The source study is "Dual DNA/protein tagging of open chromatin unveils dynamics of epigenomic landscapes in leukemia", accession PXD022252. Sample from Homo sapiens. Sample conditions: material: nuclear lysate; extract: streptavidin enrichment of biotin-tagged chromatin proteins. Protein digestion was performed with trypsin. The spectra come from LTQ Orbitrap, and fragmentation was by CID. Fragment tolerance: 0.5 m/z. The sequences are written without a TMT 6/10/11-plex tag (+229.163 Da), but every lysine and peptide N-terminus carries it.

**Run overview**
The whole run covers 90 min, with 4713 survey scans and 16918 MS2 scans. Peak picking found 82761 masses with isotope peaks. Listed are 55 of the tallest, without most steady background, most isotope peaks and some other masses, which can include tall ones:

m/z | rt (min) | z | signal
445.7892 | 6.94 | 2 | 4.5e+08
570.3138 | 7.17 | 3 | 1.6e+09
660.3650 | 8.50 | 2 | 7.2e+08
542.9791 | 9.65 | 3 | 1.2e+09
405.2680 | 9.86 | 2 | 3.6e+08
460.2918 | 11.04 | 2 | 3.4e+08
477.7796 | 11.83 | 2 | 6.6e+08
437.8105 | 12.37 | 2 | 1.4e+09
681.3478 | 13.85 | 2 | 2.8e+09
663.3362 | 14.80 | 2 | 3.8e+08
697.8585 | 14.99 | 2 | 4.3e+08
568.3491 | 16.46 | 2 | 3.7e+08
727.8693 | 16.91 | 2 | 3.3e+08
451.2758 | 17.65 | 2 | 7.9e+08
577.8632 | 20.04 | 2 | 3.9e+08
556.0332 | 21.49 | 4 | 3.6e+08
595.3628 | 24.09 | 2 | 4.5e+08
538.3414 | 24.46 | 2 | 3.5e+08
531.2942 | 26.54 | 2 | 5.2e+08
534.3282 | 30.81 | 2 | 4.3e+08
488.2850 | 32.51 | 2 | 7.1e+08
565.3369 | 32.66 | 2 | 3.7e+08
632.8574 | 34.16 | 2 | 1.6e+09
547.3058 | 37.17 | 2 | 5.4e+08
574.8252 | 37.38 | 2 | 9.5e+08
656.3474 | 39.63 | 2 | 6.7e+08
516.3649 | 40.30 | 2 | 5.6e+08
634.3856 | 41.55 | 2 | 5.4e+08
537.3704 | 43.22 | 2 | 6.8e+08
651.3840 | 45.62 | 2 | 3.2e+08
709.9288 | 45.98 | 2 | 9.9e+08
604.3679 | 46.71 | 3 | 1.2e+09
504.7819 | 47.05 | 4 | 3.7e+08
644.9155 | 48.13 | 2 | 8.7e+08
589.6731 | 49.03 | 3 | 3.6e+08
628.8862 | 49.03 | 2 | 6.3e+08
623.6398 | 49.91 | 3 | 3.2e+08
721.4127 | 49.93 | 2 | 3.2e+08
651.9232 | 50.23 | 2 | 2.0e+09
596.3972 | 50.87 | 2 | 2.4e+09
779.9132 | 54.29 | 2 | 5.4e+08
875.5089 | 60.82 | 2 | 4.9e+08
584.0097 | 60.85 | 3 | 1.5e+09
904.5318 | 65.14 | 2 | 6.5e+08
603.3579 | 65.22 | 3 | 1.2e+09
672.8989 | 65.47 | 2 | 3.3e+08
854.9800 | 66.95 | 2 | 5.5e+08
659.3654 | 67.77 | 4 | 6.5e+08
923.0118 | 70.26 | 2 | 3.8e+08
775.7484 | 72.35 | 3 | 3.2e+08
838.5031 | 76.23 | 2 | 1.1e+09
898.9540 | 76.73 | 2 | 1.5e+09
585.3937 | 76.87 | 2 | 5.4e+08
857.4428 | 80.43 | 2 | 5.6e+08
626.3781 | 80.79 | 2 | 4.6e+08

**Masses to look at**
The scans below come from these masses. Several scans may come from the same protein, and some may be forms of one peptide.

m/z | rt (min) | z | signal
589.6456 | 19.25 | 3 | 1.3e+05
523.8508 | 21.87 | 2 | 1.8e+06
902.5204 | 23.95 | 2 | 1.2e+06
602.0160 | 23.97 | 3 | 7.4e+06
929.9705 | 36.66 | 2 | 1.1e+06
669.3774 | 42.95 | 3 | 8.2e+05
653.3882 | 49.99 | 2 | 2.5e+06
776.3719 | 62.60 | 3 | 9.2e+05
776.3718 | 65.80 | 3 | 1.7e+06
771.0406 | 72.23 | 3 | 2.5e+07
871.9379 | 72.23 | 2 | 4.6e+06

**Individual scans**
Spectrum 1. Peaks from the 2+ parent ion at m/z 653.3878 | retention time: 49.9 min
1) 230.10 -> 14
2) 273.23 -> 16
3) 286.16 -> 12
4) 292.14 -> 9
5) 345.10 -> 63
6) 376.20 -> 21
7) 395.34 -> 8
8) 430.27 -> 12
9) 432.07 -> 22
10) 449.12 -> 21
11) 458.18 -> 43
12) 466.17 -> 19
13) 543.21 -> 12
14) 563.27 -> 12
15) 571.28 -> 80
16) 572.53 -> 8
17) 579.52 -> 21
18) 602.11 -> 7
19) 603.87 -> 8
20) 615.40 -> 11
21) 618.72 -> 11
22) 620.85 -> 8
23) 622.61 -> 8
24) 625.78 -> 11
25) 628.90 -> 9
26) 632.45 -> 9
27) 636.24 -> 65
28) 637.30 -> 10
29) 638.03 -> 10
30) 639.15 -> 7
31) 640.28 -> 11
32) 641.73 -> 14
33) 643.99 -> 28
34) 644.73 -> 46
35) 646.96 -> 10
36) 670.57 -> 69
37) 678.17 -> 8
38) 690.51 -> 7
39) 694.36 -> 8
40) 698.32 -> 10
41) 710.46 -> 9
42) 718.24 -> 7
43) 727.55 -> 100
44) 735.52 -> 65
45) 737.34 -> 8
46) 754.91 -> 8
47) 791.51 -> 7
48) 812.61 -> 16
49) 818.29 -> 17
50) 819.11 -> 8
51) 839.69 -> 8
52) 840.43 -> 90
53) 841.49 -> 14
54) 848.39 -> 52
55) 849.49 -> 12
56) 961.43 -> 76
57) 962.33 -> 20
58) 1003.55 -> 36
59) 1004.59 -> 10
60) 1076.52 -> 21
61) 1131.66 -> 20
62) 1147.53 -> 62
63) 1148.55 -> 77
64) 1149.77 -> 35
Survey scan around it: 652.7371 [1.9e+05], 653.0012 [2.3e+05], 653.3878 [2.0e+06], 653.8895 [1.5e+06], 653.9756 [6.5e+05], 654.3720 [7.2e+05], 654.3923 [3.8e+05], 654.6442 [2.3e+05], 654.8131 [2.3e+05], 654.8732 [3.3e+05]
Peptide call: DLLVGIYQR
Certainty: 0.99
Protein: IQ motif and SEC7 domain-containing protein 2 (IQSEC2, Q5JU85)
Fragment matches:
mz,ion
466.17,y3 +YQR
636.24,y5 +GI
735.52,y6 +V
848.39,y7 +L
961.43,y8 +L
345.10,b1 +D
458.18,b2 +L
571.28,b3 +L
840.43,b6 +VGI
1003.55,b7 +Y
1131.66,b8 +Q
449.12,y3-NH3
718.24,y6-NH3
430.27,a2
543.21,a3
644.73,p-H2O^2+
637.30,y5 iso1
841.49,b6 iso1
849.49,y7 iso1
962.33,y8 iso1
1004.59,b7 iso1

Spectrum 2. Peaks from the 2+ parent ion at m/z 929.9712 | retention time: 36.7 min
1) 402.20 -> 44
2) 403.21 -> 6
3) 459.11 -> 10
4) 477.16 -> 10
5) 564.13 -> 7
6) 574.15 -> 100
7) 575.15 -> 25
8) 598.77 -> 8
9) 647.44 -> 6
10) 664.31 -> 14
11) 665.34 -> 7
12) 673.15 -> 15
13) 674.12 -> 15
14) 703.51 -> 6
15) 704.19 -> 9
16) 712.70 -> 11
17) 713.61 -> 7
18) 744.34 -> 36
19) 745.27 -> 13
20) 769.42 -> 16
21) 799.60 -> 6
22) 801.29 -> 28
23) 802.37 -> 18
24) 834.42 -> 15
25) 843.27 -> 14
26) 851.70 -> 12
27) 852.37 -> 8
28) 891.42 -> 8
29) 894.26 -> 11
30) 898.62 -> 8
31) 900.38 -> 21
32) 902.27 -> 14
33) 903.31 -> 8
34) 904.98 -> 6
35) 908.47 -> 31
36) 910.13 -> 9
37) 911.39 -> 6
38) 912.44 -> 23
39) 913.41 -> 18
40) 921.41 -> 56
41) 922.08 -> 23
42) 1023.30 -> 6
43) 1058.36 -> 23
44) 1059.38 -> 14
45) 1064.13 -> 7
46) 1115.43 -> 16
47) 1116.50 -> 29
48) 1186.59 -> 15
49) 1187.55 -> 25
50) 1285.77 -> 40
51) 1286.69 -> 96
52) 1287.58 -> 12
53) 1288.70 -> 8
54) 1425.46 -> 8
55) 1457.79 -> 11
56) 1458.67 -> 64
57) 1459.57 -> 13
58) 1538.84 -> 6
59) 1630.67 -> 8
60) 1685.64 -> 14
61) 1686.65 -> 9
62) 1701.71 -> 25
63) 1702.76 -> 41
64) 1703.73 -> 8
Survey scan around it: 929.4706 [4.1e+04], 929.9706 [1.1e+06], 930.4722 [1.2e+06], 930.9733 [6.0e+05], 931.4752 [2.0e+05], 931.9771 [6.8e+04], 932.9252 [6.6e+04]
Peptide call: GDGDVAWQHTQLFR
Certainty: 0.99
Protein: Peptide-N(4)-(N-acetyl-beta-glucosaminyl)asparagine amidase (NGLY1, Q96IV0)
Fragment matches:
mz,ion
664.31,y5
801.29,y6 +H
1115.43,y8 +WQ
1186.59,y9 +A
1285.77,y10 +V
1457.79,y12 +GD
402.20,b2 +GD
459.11,b3 +G
574.15,b4 +D
673.15,b5 +V
744.34,b6 +A
1058.36,b8 +WQ
769.42,b12^2+
647.44,y5-NH3
911.39,y7-H2O
912.44,b7-H2O or y7-NH3
403.21,b2 iso1
575.15,b4 iso1
665.34,y5 iso1
745.27,b6 iso1
802.37,y6 iso1
1059.38,b8 iso1

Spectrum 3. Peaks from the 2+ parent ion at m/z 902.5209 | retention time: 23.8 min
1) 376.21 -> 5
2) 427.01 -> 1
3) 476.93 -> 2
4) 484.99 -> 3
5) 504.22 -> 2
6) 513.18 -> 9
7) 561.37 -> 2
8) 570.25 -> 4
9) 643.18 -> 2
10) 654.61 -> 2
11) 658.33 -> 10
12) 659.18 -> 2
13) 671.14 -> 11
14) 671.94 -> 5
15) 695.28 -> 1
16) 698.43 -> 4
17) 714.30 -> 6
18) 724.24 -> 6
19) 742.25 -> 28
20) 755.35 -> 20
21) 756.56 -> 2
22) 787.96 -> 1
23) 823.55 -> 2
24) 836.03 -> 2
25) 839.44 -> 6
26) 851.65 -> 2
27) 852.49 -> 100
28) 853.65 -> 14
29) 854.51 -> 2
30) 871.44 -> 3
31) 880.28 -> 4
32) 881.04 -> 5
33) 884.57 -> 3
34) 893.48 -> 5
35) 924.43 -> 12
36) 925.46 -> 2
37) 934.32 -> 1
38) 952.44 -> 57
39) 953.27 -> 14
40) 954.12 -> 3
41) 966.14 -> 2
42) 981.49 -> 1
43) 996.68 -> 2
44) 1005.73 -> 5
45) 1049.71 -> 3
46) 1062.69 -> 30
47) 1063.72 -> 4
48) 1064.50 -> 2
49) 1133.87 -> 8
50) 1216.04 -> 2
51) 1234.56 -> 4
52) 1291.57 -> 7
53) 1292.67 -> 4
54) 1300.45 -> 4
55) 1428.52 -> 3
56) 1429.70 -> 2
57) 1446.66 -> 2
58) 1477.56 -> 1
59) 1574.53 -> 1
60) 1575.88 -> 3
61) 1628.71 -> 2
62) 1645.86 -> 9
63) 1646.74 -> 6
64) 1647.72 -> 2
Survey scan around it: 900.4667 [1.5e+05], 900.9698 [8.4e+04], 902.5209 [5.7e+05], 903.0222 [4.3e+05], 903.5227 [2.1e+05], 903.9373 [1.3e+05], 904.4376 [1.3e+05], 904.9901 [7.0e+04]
Peptide call: PGEGTAPLPPPGQK
Certainty: 0.99
Protein: Death-inducer obliterator 1 (DIDO1, Q9BTC0)
Fragment matches:
mz,ion
376.21,y1 +K
504.22,y2 +Q
561.37,y3 +G
658.33,y4 +P
755.35,y5 +P
852.49,y6 +P
1062.69,y8 +PL
1133.87,y9 +A
1234.56,y10 +T
1291.57,y11 +G
513.18,b3 +PGE
570.25,b4 +G
671.14,b5 +T
742.25,b6 +A
839.44,b7 +P
952.44,b8 +L
1049.71,b9 +P
1300.45,b12 +PPG
1428.52,b13 +Q
724.24,b6-H2O
714.30,a6
924.43,a8
893.48,p-H2O^2+
659.18,y4 iso1
853.65,y6 iso1
953.27,b8 iso1
1063.72,y8 iso1
1292.67,y11 iso1
1429.70,b13 iso1

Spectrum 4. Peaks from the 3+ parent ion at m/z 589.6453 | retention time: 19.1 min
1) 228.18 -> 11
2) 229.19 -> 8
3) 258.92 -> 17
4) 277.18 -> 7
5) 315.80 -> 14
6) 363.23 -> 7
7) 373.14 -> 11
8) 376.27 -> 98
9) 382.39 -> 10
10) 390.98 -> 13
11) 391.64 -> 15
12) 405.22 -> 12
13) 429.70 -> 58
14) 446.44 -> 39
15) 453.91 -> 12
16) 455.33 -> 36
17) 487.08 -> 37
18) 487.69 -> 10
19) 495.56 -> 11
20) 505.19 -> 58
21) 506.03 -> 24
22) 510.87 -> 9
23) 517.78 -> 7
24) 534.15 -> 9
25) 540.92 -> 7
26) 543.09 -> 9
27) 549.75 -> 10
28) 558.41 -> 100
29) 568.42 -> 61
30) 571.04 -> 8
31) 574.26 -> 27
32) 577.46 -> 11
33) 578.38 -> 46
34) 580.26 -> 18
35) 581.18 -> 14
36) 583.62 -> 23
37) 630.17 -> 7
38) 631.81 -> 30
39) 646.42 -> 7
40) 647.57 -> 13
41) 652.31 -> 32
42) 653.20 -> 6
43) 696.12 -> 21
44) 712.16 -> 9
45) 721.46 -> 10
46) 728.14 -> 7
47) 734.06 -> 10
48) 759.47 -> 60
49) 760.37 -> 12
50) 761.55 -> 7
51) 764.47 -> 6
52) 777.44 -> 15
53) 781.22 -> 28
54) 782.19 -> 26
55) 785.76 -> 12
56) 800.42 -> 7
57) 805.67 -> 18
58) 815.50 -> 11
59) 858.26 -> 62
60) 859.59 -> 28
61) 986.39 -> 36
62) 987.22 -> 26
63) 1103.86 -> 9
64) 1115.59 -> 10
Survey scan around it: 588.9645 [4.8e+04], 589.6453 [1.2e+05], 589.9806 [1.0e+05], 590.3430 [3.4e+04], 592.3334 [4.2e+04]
Peptide call: ESIAEVQEM[+15.9949]EK
Certainty: 0.99
Protein: IQ motif and SEC7 domain-containing protein 2 (IQSEC2, Q5JU85) (or a close relative)
Fragment matches:
mz,ion
376.27,y1 +K
505.19,y2 +E
652.31,y3 +M[+15.9949]
781.22,y4 +E
455.33,y5^2+ +Q
630.17,b4
759.47,b5 +E
858.26,b6 +V
429.70,b6^2+
986.39,b7 +Q
1115.59,b8 +E
558.41,b8^2+
631.81,b9^2+ +M[+15.9949]
764.47,y4-NH3
583.62,p-H2O^3+
506.03,y2 iso1
653.20,y3 iso1
760.37,b5 iso1
987.22,b7 iso1

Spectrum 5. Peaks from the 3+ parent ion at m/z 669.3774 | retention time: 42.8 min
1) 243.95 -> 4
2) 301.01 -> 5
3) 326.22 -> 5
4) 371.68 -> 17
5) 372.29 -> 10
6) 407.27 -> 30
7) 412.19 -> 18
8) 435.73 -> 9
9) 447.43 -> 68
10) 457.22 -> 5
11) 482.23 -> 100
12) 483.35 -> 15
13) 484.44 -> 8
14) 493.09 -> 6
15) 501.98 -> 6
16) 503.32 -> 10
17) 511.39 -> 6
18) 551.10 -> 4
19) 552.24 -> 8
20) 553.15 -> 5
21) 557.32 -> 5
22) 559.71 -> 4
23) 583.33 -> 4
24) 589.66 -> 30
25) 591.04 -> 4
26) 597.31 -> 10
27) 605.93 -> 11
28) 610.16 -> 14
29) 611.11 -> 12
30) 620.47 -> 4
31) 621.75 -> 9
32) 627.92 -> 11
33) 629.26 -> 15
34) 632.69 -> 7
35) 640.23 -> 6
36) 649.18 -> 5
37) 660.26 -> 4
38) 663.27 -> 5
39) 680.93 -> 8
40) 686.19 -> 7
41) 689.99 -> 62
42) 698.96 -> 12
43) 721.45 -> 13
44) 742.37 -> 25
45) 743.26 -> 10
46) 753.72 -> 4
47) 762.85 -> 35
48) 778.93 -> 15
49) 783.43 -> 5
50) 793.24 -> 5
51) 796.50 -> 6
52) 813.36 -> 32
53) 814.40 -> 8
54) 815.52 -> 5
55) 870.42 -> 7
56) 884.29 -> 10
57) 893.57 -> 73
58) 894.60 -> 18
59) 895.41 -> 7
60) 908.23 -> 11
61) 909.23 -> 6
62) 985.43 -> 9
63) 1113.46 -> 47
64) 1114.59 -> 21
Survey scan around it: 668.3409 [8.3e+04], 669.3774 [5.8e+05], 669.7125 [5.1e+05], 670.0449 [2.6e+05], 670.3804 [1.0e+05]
Peptide call: QVTALAGDQPSVQPPLR
Certainty: 0.99
Protein: Filamin-A (FLNA, P21333)
Fragment matches:
mz,ion
482.23,y4
610.16,y5 +Q
893.57,y8 +PSV
447.43,y8^2+
511.39,y9^2+ +Q
597.31,y11^2+ +GD
632.69,y12^2+ +A
457.22,b2 +QV
629.26,b4 +TA
742.37,b5 +L
371.68,b5^2+
813.36,b6 +A
407.27,b6^2+
870.42,b7 +G
435.73,b7^2+
985.43,b8 +D
493.09,b8^2+
1113.46,b9 +Q
557.32,b9^2+
605.93,b10^2+ +P
649.18,b11^2+ +S
698.96,b12^2+ +V
762.85,b13^2+ +Q
559.71,y10-H2O^2+
640.23,b11-H2O^2+
483.35,y4 iso1
743.26,b5 iso1
814.40,b6 iso1
894.60,y8 iso1
1114.59,b9 iso1

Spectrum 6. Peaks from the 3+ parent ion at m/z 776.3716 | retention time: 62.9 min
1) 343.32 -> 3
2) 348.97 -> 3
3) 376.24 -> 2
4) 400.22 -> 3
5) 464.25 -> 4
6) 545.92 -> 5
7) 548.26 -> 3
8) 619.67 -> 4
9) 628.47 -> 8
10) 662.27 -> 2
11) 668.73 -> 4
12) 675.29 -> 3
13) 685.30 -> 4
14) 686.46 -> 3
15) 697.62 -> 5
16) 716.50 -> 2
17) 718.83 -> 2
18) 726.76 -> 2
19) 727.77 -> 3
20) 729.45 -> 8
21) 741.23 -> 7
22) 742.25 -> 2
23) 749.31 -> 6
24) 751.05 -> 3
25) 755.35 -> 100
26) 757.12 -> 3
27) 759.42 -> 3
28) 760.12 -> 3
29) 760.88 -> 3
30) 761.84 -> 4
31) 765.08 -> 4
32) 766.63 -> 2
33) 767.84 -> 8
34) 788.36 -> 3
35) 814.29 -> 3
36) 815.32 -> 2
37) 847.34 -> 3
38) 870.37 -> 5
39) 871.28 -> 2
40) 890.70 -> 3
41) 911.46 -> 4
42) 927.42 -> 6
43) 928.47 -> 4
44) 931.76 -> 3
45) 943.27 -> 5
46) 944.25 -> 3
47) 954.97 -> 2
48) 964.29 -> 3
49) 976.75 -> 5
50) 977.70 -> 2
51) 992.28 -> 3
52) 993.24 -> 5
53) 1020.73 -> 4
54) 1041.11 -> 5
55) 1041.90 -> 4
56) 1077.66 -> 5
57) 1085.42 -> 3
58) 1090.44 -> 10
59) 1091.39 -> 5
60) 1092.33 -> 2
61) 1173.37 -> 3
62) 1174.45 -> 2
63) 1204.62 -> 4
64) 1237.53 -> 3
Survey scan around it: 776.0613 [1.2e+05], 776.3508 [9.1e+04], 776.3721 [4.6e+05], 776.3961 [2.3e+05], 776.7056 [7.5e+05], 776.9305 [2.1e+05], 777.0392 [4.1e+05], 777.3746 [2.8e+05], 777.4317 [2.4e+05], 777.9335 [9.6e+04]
Peptide call: AVPMIEGYM[+15.9949]FEEHEMIR
Certainty: 0.99
Protein: Protein unc-45 homolog A (UNC45A, Q9H3U1)
Fragment matches:
mz,ion
548.26,y4
685.30,y5 +H
814.29,y6 +E
943.27,y7 +E
729.45,y11^2+
964.29,y15^2+
400.22,b2 +AV
741.23,b5 +PMI
870.37,b6 +E
927.42,b7 +G
1090.44,y8 or b8
742.25,b5 iso1
871.28,b6 iso1
928.47,b7 iso1
944.25,y7 iso1

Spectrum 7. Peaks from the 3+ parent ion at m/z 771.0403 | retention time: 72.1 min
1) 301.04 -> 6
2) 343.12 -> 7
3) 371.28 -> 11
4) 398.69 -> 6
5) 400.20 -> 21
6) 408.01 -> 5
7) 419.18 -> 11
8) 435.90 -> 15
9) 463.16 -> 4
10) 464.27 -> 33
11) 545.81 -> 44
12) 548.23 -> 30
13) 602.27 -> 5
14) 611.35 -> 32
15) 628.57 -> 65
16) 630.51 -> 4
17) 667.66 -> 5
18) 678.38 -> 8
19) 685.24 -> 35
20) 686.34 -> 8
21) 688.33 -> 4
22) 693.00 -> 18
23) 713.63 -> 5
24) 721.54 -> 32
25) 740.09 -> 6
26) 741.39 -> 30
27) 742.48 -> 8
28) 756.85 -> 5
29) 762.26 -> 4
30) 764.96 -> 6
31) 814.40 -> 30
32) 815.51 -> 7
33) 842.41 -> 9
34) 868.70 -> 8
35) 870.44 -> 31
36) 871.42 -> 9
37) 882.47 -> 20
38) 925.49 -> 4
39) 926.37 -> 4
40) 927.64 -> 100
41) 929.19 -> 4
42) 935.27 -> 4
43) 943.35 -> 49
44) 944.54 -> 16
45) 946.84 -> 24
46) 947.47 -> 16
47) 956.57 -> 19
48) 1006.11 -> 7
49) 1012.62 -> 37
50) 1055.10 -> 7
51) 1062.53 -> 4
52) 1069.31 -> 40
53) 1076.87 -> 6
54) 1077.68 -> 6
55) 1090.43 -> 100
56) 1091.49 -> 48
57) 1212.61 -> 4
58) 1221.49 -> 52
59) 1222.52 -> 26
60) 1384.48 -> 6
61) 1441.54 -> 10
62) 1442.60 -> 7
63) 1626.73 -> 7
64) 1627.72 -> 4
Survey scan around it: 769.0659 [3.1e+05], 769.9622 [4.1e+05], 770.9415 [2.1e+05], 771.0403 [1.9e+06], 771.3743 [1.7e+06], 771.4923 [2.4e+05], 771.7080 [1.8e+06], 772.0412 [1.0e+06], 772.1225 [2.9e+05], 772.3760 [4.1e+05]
Compared with scan 6, the neutral mass is about 15.99 Da lighter. Recurring here: scan 6's b2, b5, b6, b7, y4, y5, y6 and y7. Shifted by that mass, divided by the ion's charge: that scan's y11^2+ to 721.54, y15^2+ to 956.57.
Peptide call: AVPMIEGYMFEEHEMIR
Certainty: 0.99
Protein: Protein unc-45 homolog A (UNC45A, Q9H3U1)
Fragment matches:
mz,ion
419.18,y3 +MIR
548.23,y4 +E
685.24,y5 +H
343.12,y5^2+
814.40,y6 +E
943.35,y7 +E
1090.43,y8 +F
1221.49,y9 +M
1384.48,y10 +Y
693.00,y10^2+
1441.54,y11 +G
721.54,y11^2+
956.57,y15^2+
1006.11,y16^2+ +V
301.04,b1 +A
400.20,b2 +V
741.39,b5 +PMI
371.28,b5^2+
870.44,b6 +E
435.90,b6^2+
927.64,b7 +G
464.27,b7^2+
1626.73,b12
882.47,b13^2+ +H
946.84,b14^2+ +E
1012.62,b15^2+ +M
1069.31,b16^2+ +I
925.49,y7-H2O
926.37,y7-NH3
545.81,y8^2+ or b8^2+
611.35,y9^2+ or b9^2+
842.41,y13^2+ or a6
764.96,p-H2O^3+
686.34,y5 iso1
742.48,b5 iso1
815.51,y6 iso1
871.42,b6 iso1
944.54,y7 iso1
1091.49,y8 iso1
1222.52,y9 iso1
1442.60,y11 iso1
1627.72,b12 iso1

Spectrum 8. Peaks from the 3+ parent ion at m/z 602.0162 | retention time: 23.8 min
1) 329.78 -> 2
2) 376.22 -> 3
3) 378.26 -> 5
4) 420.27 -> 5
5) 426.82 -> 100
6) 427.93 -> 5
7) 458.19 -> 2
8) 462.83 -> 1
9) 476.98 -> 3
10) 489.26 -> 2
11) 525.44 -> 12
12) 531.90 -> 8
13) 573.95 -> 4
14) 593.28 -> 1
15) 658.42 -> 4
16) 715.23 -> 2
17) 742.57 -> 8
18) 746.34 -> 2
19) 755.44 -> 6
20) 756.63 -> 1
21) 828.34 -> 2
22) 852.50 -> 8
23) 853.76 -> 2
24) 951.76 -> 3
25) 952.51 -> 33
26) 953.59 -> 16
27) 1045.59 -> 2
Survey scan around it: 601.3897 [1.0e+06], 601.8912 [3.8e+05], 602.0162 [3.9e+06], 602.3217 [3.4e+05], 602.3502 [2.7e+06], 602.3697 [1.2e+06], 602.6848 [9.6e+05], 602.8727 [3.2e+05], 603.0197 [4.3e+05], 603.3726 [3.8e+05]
The same neutral mass as scan 3, at another charge and at about the same time. The peaks in common include scan 3's b6, b8, y1, y4, y5 and y6.
Peptide call: PGEGTAPLPPPGQK
Certainty: 0.90
Protein: Death-inducer obliterator 1 (DIDO1, Q9BTC0)
Fragment matches:
mz,ion
376.22,y1 +K
658.42,y4 +PGQ
755.44,y5 +P
378.26,y5^2+
852.50,y6 +P
426.82,y6^2+
531.90,y8^2+ +PL
742.57,b6
420.27,b7^2+ +P
952.51,b8 +L
476.98,b8^2+
525.44,b9^2+ +P
573.95,b10^2+ +P
756.63,y5 iso1
953.59,b8 iso1

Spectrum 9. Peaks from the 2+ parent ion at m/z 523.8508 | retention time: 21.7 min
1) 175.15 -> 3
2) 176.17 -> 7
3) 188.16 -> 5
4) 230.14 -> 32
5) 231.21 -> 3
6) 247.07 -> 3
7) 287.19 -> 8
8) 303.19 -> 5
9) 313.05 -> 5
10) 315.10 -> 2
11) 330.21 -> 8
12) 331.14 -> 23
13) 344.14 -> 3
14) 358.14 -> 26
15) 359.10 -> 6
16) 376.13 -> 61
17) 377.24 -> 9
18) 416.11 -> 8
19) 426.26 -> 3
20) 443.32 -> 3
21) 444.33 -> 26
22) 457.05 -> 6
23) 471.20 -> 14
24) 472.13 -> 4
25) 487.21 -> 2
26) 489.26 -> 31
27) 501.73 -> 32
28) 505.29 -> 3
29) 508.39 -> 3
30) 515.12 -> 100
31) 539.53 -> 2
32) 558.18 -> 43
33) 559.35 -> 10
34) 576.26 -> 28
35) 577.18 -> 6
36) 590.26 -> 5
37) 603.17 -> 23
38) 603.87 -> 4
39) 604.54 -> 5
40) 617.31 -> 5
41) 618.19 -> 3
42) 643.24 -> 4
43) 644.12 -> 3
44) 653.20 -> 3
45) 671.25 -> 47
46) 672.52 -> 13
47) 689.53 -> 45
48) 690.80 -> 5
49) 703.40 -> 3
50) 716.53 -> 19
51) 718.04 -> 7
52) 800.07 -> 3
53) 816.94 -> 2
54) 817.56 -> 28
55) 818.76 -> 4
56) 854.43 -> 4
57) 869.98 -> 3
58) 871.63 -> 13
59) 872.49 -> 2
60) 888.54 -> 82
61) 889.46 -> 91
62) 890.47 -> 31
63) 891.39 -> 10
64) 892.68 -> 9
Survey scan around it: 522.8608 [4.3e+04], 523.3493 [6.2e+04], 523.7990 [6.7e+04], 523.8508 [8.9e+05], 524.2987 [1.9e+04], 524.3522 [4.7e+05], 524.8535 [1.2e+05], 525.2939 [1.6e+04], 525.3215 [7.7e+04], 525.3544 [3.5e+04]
Peptide call: no reliable match

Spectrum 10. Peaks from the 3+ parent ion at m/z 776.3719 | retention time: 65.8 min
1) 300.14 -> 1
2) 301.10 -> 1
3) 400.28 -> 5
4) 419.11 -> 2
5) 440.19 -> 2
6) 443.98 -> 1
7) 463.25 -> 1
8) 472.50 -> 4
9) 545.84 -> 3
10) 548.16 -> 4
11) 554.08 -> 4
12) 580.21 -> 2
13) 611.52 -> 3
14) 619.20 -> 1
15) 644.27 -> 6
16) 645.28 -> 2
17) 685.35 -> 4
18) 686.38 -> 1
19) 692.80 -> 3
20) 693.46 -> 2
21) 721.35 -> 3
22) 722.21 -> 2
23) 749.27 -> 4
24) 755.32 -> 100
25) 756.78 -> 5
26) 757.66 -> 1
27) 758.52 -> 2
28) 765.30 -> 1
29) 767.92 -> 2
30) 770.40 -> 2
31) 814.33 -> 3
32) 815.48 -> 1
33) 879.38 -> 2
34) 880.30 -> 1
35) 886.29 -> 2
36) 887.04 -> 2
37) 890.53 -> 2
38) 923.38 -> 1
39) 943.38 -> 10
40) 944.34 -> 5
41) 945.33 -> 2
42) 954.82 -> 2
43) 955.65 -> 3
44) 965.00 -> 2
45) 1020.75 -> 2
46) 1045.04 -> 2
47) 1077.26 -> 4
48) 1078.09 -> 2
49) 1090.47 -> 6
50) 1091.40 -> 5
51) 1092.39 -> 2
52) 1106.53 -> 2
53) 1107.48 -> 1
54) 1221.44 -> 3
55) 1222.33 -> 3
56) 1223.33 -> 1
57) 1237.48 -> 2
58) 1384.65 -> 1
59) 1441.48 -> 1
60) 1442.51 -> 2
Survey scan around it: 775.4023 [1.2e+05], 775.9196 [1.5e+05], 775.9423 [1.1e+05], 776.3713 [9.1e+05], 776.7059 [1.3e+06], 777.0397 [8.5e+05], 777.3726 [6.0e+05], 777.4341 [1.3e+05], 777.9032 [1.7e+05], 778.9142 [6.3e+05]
The same precursor as scan 6, but 3 min later. A modification may sit on another residue here, which would move the fragments between the two sites. Shared peaks include scan 6's b2, y4, y5, y6 and y7.
Peptide call: AVPM[+15.9949]IEGYMFEEHEMIR
Certainty: 0.99
Protein: Protein unc-45 homolog A (UNC45A, Q9H3U1)
Fragment matches:
mz,ion
419.11,y3 +MIR
548.16,y4 +E
685.35,y5 +H
814.33,y6 +E
943.38,y7 +E
1090.47,y8 +F
545.84,y8^2+
1221.44,y9 +M
721.35,y11^2+ +GY
400.28,b2 +AV
644.27,b4 +PM[+15.9949]
1106.53,b8
1237.48,b9 +M
890.53,b13^2+
770.40,p-H2O^3+
645.28,b4 iso1
686.38,y5 iso1
815.48,y6 iso1
944.34,y7 iso1
1091.40,y8 iso1
1107.48,b8 iso1
1222.33,y9 iso1

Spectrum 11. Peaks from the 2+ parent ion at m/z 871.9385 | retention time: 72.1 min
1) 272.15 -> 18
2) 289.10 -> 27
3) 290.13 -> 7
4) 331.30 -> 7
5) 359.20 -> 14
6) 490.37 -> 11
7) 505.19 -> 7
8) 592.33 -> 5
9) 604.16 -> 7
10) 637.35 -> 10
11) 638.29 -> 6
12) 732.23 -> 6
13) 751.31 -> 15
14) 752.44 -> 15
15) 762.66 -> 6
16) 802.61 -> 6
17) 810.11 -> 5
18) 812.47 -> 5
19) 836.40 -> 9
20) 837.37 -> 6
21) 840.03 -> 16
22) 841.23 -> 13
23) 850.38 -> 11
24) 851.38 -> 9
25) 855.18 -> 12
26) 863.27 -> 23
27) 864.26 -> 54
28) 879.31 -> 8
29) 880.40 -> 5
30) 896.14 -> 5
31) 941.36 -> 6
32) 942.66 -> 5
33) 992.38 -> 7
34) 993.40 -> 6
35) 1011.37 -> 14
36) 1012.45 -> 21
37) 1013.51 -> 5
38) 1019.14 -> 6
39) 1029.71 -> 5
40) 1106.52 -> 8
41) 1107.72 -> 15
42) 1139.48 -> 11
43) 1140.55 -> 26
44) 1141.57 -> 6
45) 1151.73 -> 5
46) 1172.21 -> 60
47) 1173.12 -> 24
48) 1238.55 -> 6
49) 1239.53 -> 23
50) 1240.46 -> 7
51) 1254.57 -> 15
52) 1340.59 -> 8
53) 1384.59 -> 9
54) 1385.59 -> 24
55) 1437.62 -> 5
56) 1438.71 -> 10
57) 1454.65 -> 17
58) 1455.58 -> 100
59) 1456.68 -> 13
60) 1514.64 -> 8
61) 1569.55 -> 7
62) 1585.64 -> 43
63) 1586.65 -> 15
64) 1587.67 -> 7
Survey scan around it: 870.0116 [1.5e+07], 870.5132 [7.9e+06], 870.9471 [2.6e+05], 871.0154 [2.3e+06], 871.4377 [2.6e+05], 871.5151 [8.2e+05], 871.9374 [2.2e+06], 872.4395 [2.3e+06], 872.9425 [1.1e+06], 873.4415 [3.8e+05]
Peptide call: EMFNLFQVTDNR
Certainty: 0.99
Protein: Death-inducer obliterator 1 (DIDO1, Q9BTC0)
Fragment matches:
mz,ion
289.10,y2 +NR
505.19,y4 +TD
604.16,y5 +V
732.23,y6 +Q
879.31,y7 +F
992.38,y8 +L
1106.52,y9 +N
1384.59,y11 +MF
359.20,b1 +E
490.37,b2 +M
637.35,b3 +F
751.31,b4 +N
864.26,b5 +L
1011.37,b6 +F
1139.48,b7 +Q
1238.55,b8 +V
1454.65,b10 +TD
272.15,y2-NH3
1437.62,b10-NH3
331.30,a1
836.40,a5
880.40,y7 iso1

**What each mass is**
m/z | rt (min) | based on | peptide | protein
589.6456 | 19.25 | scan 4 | ESIAEVQEM[+15.9949]EK | IQSEC2 (or a close relative)
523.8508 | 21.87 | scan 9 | unknown | -
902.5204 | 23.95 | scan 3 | PGEGTAPLPPPGQK | DIDO1
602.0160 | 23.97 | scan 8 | PGEGTAPLPPPGQK | DIDO1
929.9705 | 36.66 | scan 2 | GDGDVAWQHTQLFR | NGLY1
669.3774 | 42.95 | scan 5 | QVTALAGDQPSVQPPLR | FLNA
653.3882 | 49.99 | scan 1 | DLLVGIYQR | IQSEC2
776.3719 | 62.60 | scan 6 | AVPMIEGYM[+15.9949]FEEHEMIR | UNC45A
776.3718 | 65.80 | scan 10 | AVPM[+15.9949]IEGYMFEEHEMIR | UNC45A
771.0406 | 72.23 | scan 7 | AVPMIEGYMFEEHEMIR | UNC45A
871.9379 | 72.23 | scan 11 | EMFNLFQVTDNR | DIDO1

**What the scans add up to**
- Scans 1 and 4: 2 peptides of IQ motif and SEC7 domain-containing protein 2 (IQSEC2, Q5JU85). These scans cover residues 927-935 and 1078-1088 of its 1488 residues. 1 of the peptides could also come from a close relative.
- Scans 3, 8 and 11: 2 peptides of Death-inducer obliterator 1 (DIDO1, Q9BTC0). These scans cover residues 709-720 and 1729-1742 of its 2240 residues.